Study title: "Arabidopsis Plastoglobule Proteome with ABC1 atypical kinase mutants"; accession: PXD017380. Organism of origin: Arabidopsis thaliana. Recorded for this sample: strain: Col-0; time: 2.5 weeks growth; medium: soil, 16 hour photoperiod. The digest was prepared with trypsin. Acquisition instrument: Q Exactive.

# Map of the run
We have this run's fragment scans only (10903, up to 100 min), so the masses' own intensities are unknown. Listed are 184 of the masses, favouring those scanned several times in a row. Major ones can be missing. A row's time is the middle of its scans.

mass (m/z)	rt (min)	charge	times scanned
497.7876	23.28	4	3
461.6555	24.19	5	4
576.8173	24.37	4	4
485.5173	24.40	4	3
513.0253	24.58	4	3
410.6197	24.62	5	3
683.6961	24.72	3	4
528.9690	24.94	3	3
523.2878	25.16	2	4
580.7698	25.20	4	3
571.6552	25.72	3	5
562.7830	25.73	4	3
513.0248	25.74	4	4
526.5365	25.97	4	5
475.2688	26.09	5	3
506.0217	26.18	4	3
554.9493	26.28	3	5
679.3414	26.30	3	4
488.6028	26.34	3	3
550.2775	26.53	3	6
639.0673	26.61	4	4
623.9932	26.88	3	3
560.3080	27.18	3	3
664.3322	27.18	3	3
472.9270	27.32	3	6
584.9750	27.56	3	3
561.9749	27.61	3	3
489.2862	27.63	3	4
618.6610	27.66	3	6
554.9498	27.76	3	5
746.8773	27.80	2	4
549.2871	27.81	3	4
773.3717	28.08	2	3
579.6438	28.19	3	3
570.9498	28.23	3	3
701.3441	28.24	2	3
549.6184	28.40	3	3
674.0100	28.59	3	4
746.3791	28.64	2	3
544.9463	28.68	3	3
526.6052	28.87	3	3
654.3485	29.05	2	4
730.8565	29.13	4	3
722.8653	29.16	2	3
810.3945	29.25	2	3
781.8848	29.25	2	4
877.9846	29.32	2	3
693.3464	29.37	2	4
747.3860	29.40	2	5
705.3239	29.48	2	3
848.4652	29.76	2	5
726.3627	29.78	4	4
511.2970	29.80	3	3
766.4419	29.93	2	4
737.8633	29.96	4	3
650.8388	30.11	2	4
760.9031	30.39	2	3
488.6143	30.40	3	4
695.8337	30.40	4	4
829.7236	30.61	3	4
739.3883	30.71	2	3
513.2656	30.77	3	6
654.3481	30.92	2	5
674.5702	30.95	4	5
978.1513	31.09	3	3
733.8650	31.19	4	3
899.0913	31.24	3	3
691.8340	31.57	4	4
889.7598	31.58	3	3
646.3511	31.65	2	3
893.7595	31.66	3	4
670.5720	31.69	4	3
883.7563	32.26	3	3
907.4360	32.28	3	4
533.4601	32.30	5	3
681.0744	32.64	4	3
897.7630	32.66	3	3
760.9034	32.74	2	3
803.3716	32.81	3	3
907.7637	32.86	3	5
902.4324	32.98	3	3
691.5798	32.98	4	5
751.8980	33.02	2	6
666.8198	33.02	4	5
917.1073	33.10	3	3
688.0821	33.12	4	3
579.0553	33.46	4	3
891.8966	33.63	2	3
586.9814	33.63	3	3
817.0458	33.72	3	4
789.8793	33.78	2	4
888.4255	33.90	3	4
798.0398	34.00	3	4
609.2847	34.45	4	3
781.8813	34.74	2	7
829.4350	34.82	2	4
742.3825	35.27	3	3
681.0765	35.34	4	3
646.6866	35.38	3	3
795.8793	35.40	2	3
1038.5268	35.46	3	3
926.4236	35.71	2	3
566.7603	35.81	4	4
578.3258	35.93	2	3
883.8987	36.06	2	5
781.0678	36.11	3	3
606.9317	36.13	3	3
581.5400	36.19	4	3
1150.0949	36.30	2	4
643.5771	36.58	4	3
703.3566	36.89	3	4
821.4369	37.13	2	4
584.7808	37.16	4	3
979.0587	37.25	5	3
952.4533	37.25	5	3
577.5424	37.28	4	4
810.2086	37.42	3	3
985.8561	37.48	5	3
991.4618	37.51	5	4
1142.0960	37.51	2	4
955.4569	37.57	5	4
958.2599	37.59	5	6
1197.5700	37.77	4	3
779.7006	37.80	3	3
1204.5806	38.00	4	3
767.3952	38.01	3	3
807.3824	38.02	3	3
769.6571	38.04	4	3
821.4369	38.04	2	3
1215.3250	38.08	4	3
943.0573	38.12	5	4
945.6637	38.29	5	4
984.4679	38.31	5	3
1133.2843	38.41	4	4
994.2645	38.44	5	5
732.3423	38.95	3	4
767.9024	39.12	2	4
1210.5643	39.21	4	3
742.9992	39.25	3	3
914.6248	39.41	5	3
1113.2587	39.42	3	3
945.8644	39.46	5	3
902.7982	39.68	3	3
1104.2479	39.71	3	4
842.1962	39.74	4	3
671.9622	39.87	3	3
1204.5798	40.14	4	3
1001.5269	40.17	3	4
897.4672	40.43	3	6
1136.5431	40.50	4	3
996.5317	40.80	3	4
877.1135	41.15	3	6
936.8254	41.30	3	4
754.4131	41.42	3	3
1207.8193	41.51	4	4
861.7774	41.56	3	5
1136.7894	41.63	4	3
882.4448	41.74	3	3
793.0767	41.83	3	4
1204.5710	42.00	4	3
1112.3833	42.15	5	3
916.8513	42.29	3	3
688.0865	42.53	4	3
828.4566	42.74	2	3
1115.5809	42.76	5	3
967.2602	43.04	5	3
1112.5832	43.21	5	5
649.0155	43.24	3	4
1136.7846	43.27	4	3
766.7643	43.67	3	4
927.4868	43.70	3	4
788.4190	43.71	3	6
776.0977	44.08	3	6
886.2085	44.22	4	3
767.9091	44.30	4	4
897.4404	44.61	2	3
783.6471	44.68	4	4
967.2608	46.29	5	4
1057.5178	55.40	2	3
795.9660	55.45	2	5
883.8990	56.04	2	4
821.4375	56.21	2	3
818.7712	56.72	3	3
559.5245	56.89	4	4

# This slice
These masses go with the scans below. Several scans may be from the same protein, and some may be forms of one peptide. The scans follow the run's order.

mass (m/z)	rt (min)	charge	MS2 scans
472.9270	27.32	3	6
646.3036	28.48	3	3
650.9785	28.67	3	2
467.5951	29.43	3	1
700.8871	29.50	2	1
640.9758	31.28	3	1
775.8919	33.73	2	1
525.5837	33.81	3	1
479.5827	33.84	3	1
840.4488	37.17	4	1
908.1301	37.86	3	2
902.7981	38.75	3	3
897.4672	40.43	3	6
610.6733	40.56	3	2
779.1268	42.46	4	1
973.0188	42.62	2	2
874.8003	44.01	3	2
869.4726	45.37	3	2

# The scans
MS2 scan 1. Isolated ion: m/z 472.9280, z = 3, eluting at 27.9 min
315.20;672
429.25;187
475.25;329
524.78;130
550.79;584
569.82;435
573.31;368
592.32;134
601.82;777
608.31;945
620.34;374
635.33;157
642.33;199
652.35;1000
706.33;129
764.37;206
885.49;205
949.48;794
Matches:
1) ITGPVGKEMLM[Oxidation]PK - weak, 55%
2) ITGPVGKEM[Oxidation]LMPK - very weak, 20%
3) LTGPVGKEM[Oxidation]LMPK - very weak, 20%
Marked peaks (top candidate):
475.25	y8++
524.78	y9++
569.82	y11-CH4SO++
573.31	y10++
601.82	y11++
620.34	y12-CH4SO++
635.33	y5
642.33	int(PVGKEM)
652.35	y12++
764.37	y6
885.49	y8-CH4SO
949.48	y8

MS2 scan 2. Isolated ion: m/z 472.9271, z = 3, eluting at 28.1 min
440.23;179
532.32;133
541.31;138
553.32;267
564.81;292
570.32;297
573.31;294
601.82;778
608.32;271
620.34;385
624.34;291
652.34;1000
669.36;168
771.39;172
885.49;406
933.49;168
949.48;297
Matches:
1) ITGPVGKEMLM[Oxidation]PK - very weak, 15%
2) ITGPVGKEM[Oxidation]LMPK - very weak, 15%
Marked peaks (top candidate):
541.31	y10-CH4SO++
573.31	y10++
601.82	y11++
620.34	y12-CH4SO++
652.34	y12++
885.49	y8-CH4SO
949.48	y8

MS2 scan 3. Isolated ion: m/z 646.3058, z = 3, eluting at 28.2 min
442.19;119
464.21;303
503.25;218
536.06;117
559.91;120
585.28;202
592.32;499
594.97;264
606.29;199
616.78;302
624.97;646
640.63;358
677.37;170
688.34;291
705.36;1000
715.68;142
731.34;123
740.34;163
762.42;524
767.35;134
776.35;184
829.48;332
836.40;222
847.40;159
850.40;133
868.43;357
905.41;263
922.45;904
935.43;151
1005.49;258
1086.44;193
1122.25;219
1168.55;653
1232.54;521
Matches:
1) KDNTFVYM[Oxidation]C[Carbamidomethyl]GLKGMEK - very strong, 99%
Marked peaks:
442.19	b4-NH3
464.21	y4
592.32	y5
606.29	b5
616.78	y10++
640.63	p-NH3+++
677.37	a6
688.34	b6-NH3
705.36	b6
731.34	y12-NH3++
762.42	y7
847.40	y14++
850.40	b7-H2O
868.43	b7
905.41	y8-NH3
922.45	y8
1005.49	y9-CH4SO
1168.55	y10-CH4SO
1232.54	y10

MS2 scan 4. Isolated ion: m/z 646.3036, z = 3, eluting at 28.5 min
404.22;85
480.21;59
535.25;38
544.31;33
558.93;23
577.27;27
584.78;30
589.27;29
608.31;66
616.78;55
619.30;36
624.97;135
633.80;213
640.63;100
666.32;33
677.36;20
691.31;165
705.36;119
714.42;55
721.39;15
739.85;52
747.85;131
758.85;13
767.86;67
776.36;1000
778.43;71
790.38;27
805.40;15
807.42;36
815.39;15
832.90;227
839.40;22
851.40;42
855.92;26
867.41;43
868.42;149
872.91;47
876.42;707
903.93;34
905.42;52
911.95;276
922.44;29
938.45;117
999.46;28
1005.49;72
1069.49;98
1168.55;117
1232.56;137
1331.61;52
The same precursor as scan 3 and at about the same time. A modification may sit on another residue here, which would move the fragments between the two sites. Shared peaks include that scan's b6, b7, y10 and y10++.
Matches:
1) KDNTFVYMC[Carbamidomethyl]GLKGM[Oxidation]EK - very strong, 99%
Marked peaks:
480.21	y4
535.25	y9++
544.31	y5-CH4SO
584.78	y10-CH4SO++
589.27	b5-NH3
608.31	y5
616.78	y10++
624.97	p-CH4SO+++
640.63	p-NH3+++
666.32	y11++
677.36	a6
705.36	b6
714.42	y7-CH4SO
721.39	y6
739.85	y12++
790.38	y13++
851.40	b7-NH3
868.42	b7
938.45	y8
999.46	b8
1005.49	y9-CH4SO
1069.49	y9
1168.55	y10-CH4SO
1232.56	y10
1331.61	y11

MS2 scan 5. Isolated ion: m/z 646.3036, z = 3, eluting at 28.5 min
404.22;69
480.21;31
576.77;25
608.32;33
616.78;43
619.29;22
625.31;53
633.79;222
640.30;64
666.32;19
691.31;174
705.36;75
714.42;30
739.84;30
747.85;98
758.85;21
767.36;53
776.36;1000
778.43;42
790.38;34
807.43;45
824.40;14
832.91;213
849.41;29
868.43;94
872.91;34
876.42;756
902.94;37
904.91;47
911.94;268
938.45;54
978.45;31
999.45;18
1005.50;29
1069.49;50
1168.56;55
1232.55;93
Same precursor as scan 4 and at about the same time. The peaks in common include scan 4's y5, y8, y9, y10, y10++, y11++, y12++ and y13++.
Matches:
1) KDNTFVYMC[Carbamidomethyl]GLKGM[Oxidation]EK - very strong, 99%
Marked peaks:
480.21	y4
608.32	y5
616.78	y10++
640.30	p-H2O+++
666.32	y11++
705.36	b6
714.42	y7-CH4SO
739.84	y12++
778.43	y7
790.38	y13++
868.43	b7
872.91	y15-CH4SO++
904.91	y15++
938.45	y8
999.45	b8
1005.50	y9-CH4SO
1069.49	y9
1168.56	y10-CH4SO
1232.55	y10

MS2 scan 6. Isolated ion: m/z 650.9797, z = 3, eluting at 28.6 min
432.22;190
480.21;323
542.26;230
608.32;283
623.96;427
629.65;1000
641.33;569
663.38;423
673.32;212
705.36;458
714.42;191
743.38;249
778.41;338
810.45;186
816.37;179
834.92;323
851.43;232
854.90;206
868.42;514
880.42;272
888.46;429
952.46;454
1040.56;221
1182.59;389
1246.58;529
Matches:
1) KDNTFVYMC[Propionamide]GLKGM[Oxidation]EK - weak, 40%
Marked peaks:
480.21	y4
542.26	y9++
608.32	y5
629.65	p-CH4SO+++
673.32	y11++
705.36	b6
714.42	y7-CH4SO
778.41	y7
868.42	b7
952.46	y8
1246.58	y10

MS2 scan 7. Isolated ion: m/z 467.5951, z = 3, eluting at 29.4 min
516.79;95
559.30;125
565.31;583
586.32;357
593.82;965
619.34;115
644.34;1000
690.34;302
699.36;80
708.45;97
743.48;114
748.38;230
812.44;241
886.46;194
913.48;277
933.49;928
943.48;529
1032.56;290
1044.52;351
Matches:
1) ITGPVGKEMLMPK - weak, 50%
2) LTGPVGKEMLMPK - weak, 50%
Marked peaks (top candidate):
516.79	y9++
565.31	y10++
593.82	y11++
619.34	y5
644.34	y12++
748.38	y6
913.48	b9
933.49	y8
1032.56	y9

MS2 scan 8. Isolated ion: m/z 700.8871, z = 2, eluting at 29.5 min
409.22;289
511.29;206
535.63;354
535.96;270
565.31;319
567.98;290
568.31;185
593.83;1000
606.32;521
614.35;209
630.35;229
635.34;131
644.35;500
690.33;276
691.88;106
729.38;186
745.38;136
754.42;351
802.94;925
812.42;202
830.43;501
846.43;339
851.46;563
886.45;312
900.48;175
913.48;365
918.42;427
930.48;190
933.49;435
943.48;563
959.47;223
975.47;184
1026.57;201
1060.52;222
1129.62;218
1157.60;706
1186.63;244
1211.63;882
Matches:
1) ITGPVGKEMLMPK - weak, 50%
2) LTGPVGKEMLMPK - weak, 50%
Marked peaks (top candidate):
511.29	int(PVGKE)
565.31	y10++
593.83	y11++
635.34	y12-H2O++
644.35	y12++
691.88	p-H2O++
913.48	b9
933.49	y8
1026.57	b10
1129.62	y10
1157.60	b11
1186.63	y11

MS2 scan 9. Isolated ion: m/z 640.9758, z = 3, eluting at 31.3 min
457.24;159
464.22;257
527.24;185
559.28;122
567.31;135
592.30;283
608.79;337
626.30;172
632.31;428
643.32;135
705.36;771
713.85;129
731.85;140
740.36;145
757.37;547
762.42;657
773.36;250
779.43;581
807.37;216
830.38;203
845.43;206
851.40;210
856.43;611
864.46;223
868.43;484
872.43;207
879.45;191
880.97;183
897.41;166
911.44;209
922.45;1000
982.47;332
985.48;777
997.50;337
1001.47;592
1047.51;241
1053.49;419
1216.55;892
Compared with scan 4, the neutral mass is about 15.98 Da lighter. Recurring here: that scan's b6 and b7. Moved by the same mass, divided by the ion's charge: scan 4's y4 to 464.22, y8 to 922.45, y9 to 1053.49, y10 to 1216.55, y10++ to 608.79.
Matches:
1) KDNTFVYMC[Carbamidomethyl]GLKGMEK - strong, 90%
Marked peaks:
464.22	y4
527.24	y9++
592.30	y5
608.79	y10++
705.36	b6
731.85	y12++
762.42	y7
773.36	y13-H2O++
830.38	y14-H2O++
851.40	b7-NH3
868.43	b7
922.45	y8
1053.49	y9
1216.55	y10

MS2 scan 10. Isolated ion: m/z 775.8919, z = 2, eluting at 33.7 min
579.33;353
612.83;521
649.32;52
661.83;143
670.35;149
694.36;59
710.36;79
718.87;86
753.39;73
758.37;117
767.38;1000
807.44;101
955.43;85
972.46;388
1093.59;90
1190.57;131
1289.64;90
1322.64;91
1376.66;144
Matches:
1) NPDNFRLDFAVSR - very strong, 99%
Marked peaks:
579.33	y5
612.83	y10++
661.83	y11-NH3++
670.35	y11++
694.36	y6
710.36	y12-NH3++
718.87	y12++
767.38	p-NH3++
807.44	y7
955.43	b8-NH3
972.46	b8
1093.59	y9-NH3
1190.57	b10
1289.64	b11
1322.64	y11-NH3
1376.66	b12

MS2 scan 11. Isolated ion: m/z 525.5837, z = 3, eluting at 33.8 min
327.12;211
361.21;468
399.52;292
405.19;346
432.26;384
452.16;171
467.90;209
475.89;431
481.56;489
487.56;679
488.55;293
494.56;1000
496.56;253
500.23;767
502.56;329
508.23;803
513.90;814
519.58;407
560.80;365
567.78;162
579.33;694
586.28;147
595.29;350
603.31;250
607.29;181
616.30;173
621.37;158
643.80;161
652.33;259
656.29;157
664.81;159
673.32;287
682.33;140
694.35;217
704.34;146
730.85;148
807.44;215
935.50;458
Matches: unknown

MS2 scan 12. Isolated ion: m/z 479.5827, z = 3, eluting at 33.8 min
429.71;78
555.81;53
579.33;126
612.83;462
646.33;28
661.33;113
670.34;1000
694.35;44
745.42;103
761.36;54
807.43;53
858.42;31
Compared with scan 10, the neutral mass is about 114.04 Da lighter. Recurring here: that scan's y5, y6, y7, y10++ and y11++. Shifted by that mass: that scan's b8 to 858.42 (b7 here).
Matches:
1) PDNFRLDFAVSR - very strong, 99%
Marked peaks:
429.71	b7++
555.81	y9++
579.33	y5
612.83	y10++
661.33	y11-H2O++
670.34	y11++
694.35	y6
807.43	y7
858.42	b7

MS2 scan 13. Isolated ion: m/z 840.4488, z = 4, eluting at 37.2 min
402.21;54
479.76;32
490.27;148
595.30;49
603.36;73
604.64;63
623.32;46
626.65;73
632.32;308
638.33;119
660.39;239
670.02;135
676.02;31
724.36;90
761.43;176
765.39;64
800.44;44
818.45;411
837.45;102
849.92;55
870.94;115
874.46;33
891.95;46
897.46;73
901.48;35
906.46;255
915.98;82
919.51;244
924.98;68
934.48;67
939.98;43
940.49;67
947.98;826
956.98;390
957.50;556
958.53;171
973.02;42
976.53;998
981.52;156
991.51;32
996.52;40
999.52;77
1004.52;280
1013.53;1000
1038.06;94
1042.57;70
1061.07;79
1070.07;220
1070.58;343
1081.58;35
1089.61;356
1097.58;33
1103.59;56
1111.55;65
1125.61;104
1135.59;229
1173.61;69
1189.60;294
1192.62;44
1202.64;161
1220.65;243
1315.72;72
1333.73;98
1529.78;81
Matches:
1) ITGPVGKEM[Oxidation]LM[Oxidation]PKDPNATIIMLGTGTGIAPFR - very strong, 99%
Marked peaks:
479.76	y10-H2O++
490.27	y4
595.30	b11++
603.36	y5
604.64	b17+++
623.32	int(PKDPNA)
638.33	b18+++
660.39	y6
676.02	b19+++
761.43	y7
765.39	b14++
800.44	y8-H2O
818.45	y8
870.94	b16++
897.46	b17-H2O++
906.46	b17++
919.51	y9
947.98	b18-H2O++
956.98	b18++
973.02	y19++
976.53	y10
1004.52	b19-H2O++
1013.53	b19++
1042.57	b10
1061.07	b20-H2O++
1070.07	b20++
1070.58	b20++ isotope
1089.61	y11
1125.61	b11-CH4SO
1135.59	b21++
1189.60	b11
1202.64	y12-H2O
1220.65	y12
1315.72	y13-H2O
1333.73	y13
1529.78	b14

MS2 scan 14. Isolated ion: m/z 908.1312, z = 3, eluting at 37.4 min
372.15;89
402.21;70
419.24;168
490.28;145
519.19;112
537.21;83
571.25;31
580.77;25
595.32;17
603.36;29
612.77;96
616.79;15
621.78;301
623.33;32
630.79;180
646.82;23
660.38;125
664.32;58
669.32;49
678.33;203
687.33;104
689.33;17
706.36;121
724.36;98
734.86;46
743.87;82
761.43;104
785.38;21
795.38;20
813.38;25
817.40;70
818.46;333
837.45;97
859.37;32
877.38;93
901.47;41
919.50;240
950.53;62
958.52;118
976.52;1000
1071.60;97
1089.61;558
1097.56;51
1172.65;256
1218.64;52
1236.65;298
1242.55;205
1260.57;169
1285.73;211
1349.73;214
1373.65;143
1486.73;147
Against scan 13, the neutral mass is about 636.39 Da lighter. Shared peaks include that scan's y4, y5, y6, y7, y8, y9, y10 and y11. Moved by the same mass, divided by the ion's charge: scan 13's b21++ to 817.40 (b14++ here).
Matches:
1) EMLM[Dioxidation]PKDPNATIIM[Oxidation]LGTGTGIAPFR - moderate, 75%
2) EM[Dioxidation]LMPKDPNATIIM[Oxidation]LGTGTGIAPFR - very weak, 15%
Marked peaks (top candidate):
402.21	y3-NH3
419.24	y3
490.28	y4
519.19	b4-H2O
537.21	b4
571.25	b10-H2O++
603.36	y5
621.78	b11-H2O++
630.79	b11++
660.38	y6
678.33	b12-H2O++
687.33	b12++
734.86	b13-H2O++
743.87	b13++
761.43	y7
817.40	b14++
818.46	y8
859.37	b7-H2O
877.38	b7
919.50	y9
958.52	y10-H2O
976.52	y10
1071.60	y11-H2O
1089.61	y11
1172.65	y12-CH4SO
1218.64	y12-H2O
1236.65	y12
1242.55	b11-H2O
1260.57	b11
1285.73	y13-CH4SO
1349.73	y13
1373.65	b12
1486.73	b13

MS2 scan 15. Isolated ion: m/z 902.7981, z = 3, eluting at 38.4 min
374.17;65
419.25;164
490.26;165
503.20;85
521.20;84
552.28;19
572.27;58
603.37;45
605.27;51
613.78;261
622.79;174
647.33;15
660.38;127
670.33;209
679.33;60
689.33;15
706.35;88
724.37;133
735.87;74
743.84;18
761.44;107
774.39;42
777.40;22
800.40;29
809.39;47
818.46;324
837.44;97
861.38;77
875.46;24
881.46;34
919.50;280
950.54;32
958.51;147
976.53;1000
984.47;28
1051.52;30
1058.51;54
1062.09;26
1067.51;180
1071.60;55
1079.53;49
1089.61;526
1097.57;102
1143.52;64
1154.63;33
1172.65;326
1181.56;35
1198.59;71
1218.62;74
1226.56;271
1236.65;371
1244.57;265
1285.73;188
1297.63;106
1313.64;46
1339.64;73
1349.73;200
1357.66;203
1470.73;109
Against scan 13, this peptide measures about 652.39 Da lighter. Shared peaks include scan 13's y5, y6, y7, y8, y9, y10 and y11. Shifted by that mass, divided by the ion's charge: that scan's b21++ to 809.39 (b14++ here).
Matches:
1) EMLM[Oxidation]PKDPNATIIM[Oxidation]LGTGTGIAPFR - strong, 90%
2) EM[Oxidation]LMPKDPNATIIM[Oxidation]LGTGTGIAPFR - very weak, 10%
Marked peaks (top candidate):
503.20	b4-H2O
521.20	b4
552.28	int(PKDPN)
572.27	b10++
603.37	y5
613.78	b11-H2O++
622.79	b11++
660.38	y6
670.33	b12-H2O++
679.33	b12++
735.87	b13++
761.44	y7
800.40	b14-H2O++
809.39	b14++
818.46	y8
861.38	b7
881.46	p-CH4SO+++
919.50	y9
958.51	y10-H2O
976.53	y10
1071.60	y11-H2O
1089.61	y11
1143.52	b10
1172.65	y12-CH4SO
1218.62	y12-H2O
1226.56	b11-H2O
1236.65	y12
1244.57	b11
1285.73	y13-CH4SO
1339.64	b12-H2O
1349.73	y13
1357.66	b12
1470.73	b13

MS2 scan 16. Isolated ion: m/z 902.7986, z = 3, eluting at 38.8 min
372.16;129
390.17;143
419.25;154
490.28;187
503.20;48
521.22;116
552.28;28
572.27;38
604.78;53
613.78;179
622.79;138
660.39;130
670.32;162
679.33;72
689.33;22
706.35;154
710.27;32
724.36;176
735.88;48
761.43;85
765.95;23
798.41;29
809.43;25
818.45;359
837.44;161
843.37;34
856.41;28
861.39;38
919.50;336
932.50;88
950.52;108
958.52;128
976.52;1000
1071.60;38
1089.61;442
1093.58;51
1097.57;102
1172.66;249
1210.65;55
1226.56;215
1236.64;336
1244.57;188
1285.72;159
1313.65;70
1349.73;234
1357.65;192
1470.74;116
Same precursor as scan 15 and at about the same time. A modification may sit on another residue here, which would move the fragments between the two sites. Shared peaks include that scan's y6, y7, y8, y9, y10, y11, y12 and y13.
Matches:
1) EM[Oxidation]LMPKDPNATIIM[Oxidation]LGTGTGIAPFR - strong, 95%
Marked peaks:
372.16	b3-H2O
390.17	b3
419.25	y3
490.28	y4
503.20	b4-H2O
521.22	b4
552.28	int(PKDPN)
572.27	b10++
613.78	b11-H2O++
622.79	b11++
660.39	y6
670.32	b12-H2O++
679.33	b12++
735.88	b13++
761.43	y7
809.43	y16-NH3++
818.45	y8
843.37	b7-H2O
861.39	b7
919.50	y9
958.52	y10-H2O
976.52	y10
1071.60	y11-H2O
1089.61	y11
1093.58	y21++
1172.66	y12-CH4SO
1226.56	b11-H2O
1236.64	y12
1244.57	b11
1285.72	y13-CH4SO
1349.73	y13
1357.65	b12
1470.74	b13

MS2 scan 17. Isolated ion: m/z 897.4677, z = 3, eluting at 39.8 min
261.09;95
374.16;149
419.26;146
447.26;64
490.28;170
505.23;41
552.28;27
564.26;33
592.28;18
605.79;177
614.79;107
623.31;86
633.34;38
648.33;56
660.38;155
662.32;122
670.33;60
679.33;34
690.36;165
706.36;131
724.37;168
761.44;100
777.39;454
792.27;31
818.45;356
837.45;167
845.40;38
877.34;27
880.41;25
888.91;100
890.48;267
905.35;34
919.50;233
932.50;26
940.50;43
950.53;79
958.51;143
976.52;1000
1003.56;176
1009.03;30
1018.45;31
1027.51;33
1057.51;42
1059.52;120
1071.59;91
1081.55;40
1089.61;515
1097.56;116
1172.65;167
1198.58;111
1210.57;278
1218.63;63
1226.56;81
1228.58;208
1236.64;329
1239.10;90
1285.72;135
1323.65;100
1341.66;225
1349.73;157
Compared with scan 15, this peptide measures about 15.99 Da lighter. The peaks in common include scan 15's y6, y7, y8, y9, y10, y11, y12 and y13. Moved by the same mass, divided by the ion's charge: that scan's b7 to 845.40, b10++ to 564.26, b11 to 1228.58, b11++ to 614.79, b12 to 1341.66.
Matches:
1) EMLMPKDPNATIIM[Oxidation]LGTGTGIAPFR - very strong, 99%
Marked peaks:
261.09	b2
490.28	y4
552.28	int(PKDPN)
564.26	b10++
605.79	b11-H2O++
614.79	b11++
660.38	y6
662.32	b12-H2O++
761.44	y7
818.45	y8
845.40	b7
919.50	y9
958.51	y10-H2O
976.52	y10
1071.59	y11-H2O
1089.61	y11
1172.65	y12-CH4SO
1210.57	b11-H2O
1218.63	y12-H2O
1228.58	b11
1236.64	y12
1285.72	y13-CH4SO
1323.65	b12-H2O
1341.66	b12
1349.73	y13

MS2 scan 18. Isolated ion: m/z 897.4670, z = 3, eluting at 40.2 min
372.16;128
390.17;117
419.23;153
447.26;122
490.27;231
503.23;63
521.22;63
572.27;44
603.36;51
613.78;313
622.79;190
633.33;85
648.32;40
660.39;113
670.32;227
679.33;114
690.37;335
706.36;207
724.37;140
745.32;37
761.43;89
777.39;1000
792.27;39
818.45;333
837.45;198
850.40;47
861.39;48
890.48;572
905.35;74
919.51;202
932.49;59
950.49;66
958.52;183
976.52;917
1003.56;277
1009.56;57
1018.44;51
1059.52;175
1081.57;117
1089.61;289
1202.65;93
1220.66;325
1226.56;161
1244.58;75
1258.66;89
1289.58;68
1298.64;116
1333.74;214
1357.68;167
Same precursor as scan 17 and at about the same time. A modification may sit on another residue here, which would move the fragments between the two sites. Recurring here: that scan's y4, y6, y7, y8, y9, y10 and y11.
Matches:
1) EM[Oxidation]LMPKDPNATIIMLGTGTGIAPFR - strong, 95%
Marked peaks:
372.16	b3-H2O
390.17	b3
419.23	y3
490.27	y4
572.27	b10++
603.36	y5
613.78	b11-H2O++
622.79	b11++
660.39	y6
670.32	b12-H2O++
679.33	b12++
761.43	y7
818.45	y8
861.39	b7
919.51	y9
958.52	y10-H2O
976.52	y10
1089.61	y11
1202.65	y12-H2O
1220.66	y12
1226.56	b11-H2O
1244.58	b11
1258.66	b24++
1333.74	y13

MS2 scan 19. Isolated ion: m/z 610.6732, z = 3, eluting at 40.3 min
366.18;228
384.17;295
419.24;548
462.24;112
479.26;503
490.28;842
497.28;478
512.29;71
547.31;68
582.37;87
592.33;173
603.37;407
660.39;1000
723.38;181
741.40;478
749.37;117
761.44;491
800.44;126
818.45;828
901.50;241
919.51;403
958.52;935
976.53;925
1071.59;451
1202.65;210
Compared with scan 18, this peptide measures about 860.38 Da lighter. Shared peaks include that scan's y3, y4, y5, y6, y7, y8, y9 and y10.
Matches:
1) PNATIIMLGTGTGIAPFR - very strong, 99%
Marked peaks:
366.18	b4-H2O
419.24	y3
479.26	b5-H2O
490.28	y4
497.28	b5
603.37	y5
660.39	y6
741.40	b7
761.44	y7
800.44	y8-H2O
818.45	y8
901.50	y9-H2O
919.51	y9
958.52	y10-H2O
976.53	y10
1071.59	y11-H2O
1202.65	y12-H2O

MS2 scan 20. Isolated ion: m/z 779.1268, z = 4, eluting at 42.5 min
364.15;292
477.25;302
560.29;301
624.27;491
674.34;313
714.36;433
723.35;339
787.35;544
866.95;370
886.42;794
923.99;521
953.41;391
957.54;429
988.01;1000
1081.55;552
Matches:
1) M[Oxidation]AEYAEELWELLKKDNTFVYM[Oxidation]C[Carbamidomethyl]GLK - weak, 60%
Marked peaks:
477.25	y4
787.35	y6
866.95	y14++
886.42	y7
988.01	y16++

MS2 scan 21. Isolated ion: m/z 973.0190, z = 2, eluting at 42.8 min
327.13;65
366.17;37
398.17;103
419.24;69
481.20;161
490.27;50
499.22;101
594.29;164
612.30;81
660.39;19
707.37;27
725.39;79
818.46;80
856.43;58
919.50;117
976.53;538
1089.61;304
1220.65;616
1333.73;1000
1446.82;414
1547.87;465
Compared with scan 19, this peptide measures about 115.03 Da heavier. Shared peaks include that scan's y3, y4, y6, y8, y9 and y10. Moved by the same mass: that scan's b5 to 612.30 (b6 here), b7 to 856.43 (b8 here).
Matches:
1) DPNATIIMLGTGTGIAPFR - very strong, 99%
Marked peaks:
327.13	b3
398.17	b4
419.24	y3
481.20	b5-H2O
490.27	y4
499.22	b5
594.29	b6-H2O
612.30	b6
660.39	y6
707.37	b7-H2O
725.39	b7
818.46	y8
856.43	b8
919.50	y9
976.53	y10
1089.61	y11
1220.65	y12
1333.73	y13
1446.82	y14
1547.87	y15

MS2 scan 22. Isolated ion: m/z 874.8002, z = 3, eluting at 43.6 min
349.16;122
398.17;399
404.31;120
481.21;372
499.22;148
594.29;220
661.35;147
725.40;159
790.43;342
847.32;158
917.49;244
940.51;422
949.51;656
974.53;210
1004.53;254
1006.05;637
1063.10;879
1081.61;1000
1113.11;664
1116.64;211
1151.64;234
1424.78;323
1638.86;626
Matches:
1) DPNATIIM[Oxidation]LGTGTGIAPFRSFLWK - weak, 60%
Marked peaks:
398.17	b4
481.21	b5-H2O
499.22	b5
594.29	b6-H2O
940.51	y17-H2O++
949.51	y17++
1006.05	y18++
1113.11	y20++
1151.64	y9

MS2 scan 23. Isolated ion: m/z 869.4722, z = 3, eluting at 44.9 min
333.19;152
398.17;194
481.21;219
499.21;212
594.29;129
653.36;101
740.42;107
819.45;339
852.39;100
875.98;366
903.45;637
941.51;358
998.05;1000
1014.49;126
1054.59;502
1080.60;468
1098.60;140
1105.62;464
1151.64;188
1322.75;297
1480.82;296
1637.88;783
Relative to scan 21, the neutral mass is about 661.37 Da heavier. The peaks in common include scan 21's b4 and b5. Moved by the same mass: scan 21's y3 to 1080.60 (y8 here), y4 to 1151.64 (y9 here), y10 to 1637.88 (y15 here).
Matches:
1) DPNATIIMLGTGTGIAPFRSFLWK - strong, 90%
Marked peaks:
333.19	y2
398.17	b4
481.21	b5-H2O
499.21	b5
594.29	b6-H2O
740.42	y13++
819.45	y15++
875.98	y16++
941.51	y17++
998.05	y18++
1054.59	y19++
1080.60	y8
1151.64	y9
1637.88	y15

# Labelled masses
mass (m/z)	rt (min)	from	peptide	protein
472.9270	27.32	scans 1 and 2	ITGPVGKEMLM[Oxidation]PK (site uncertain)	LFNR1 (or a close relative)
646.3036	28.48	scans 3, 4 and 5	KDNTFVYMC[Carbamidomethyl]GLKGM[Oxidation]EK	LFNR1 (or a close relative)
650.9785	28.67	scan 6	KDNTFVYMC[Propionamide]GLKGM[Oxidation]EK (only a guess)	LFNR1 (or a close relative), if the peptide is right
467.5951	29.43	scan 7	ITGPVGKEMLMPK (I or L uncertain)	LFNR1 (or a close relative)
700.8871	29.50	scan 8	ITGPVGKEMLMPK (I or L uncertain)	LFNR1 (or a close relative)
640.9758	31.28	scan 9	KDNTFVYMC[Carbamidomethyl]GLKGMEK	LFNR1 (or a close relative)
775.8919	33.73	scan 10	NPDNFRLDFAVSR	LFNR1
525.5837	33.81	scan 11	unknown	-
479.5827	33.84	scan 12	PDNFRLDFAVSR	LFNR1
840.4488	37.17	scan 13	ITGPVGKEM[Oxidation]LM[Oxidation]PKDPNATIIMLGTGTGIAPFR	LFNR1
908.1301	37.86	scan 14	EMLM[Dioxidation]PKDPNATIIM[Oxidation]LGTGTGIAPFR (site uncertain)	LFNR1
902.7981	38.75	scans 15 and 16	EM[Oxidation]LMPKDPNATIIM[Oxidation]LGTGTGIAPFR	LFNR1
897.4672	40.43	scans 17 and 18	EMLMPKDPNATIIM[Oxidation]LGTGTGIAPFR	LFNR1
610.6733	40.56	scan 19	PNATIIMLGTGTGIAPFR	LFNR1
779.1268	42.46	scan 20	M[Oxidation]AEYAEELWELLKKDNTFVYM[Oxidation]C[Carbamidomethyl]GLK (uncertain)	LFNR1, if the peptide is right
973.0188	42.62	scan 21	DPNATIIMLGTGTGIAPFR	LFNR1
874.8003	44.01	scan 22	DPNATIIM[Oxidation]LGTGTGIAPFRSFLWK (uncertain)	LFNR1, if the peptide is right
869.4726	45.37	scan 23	DPNATIIMLGTGTGIAPFRSFLWK	LFNR1

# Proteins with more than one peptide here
- Scans 1, 3, 4, 5, 7, 8, 9, 10, 12, 13, 14, 15, 16, 17, 18, 19, 21 and 23: 9 peptides of Ferredoxin--NADP reductase, leaf isozyme 1, chloroplastic (LFNR1, Q9FKW6). These scans cover residues 193-229, 269-281 and 310-325 of its 360 residues. 2 of the peptides could also come from a close relative. Scans 2, 6, 20 and 22 may belong here too.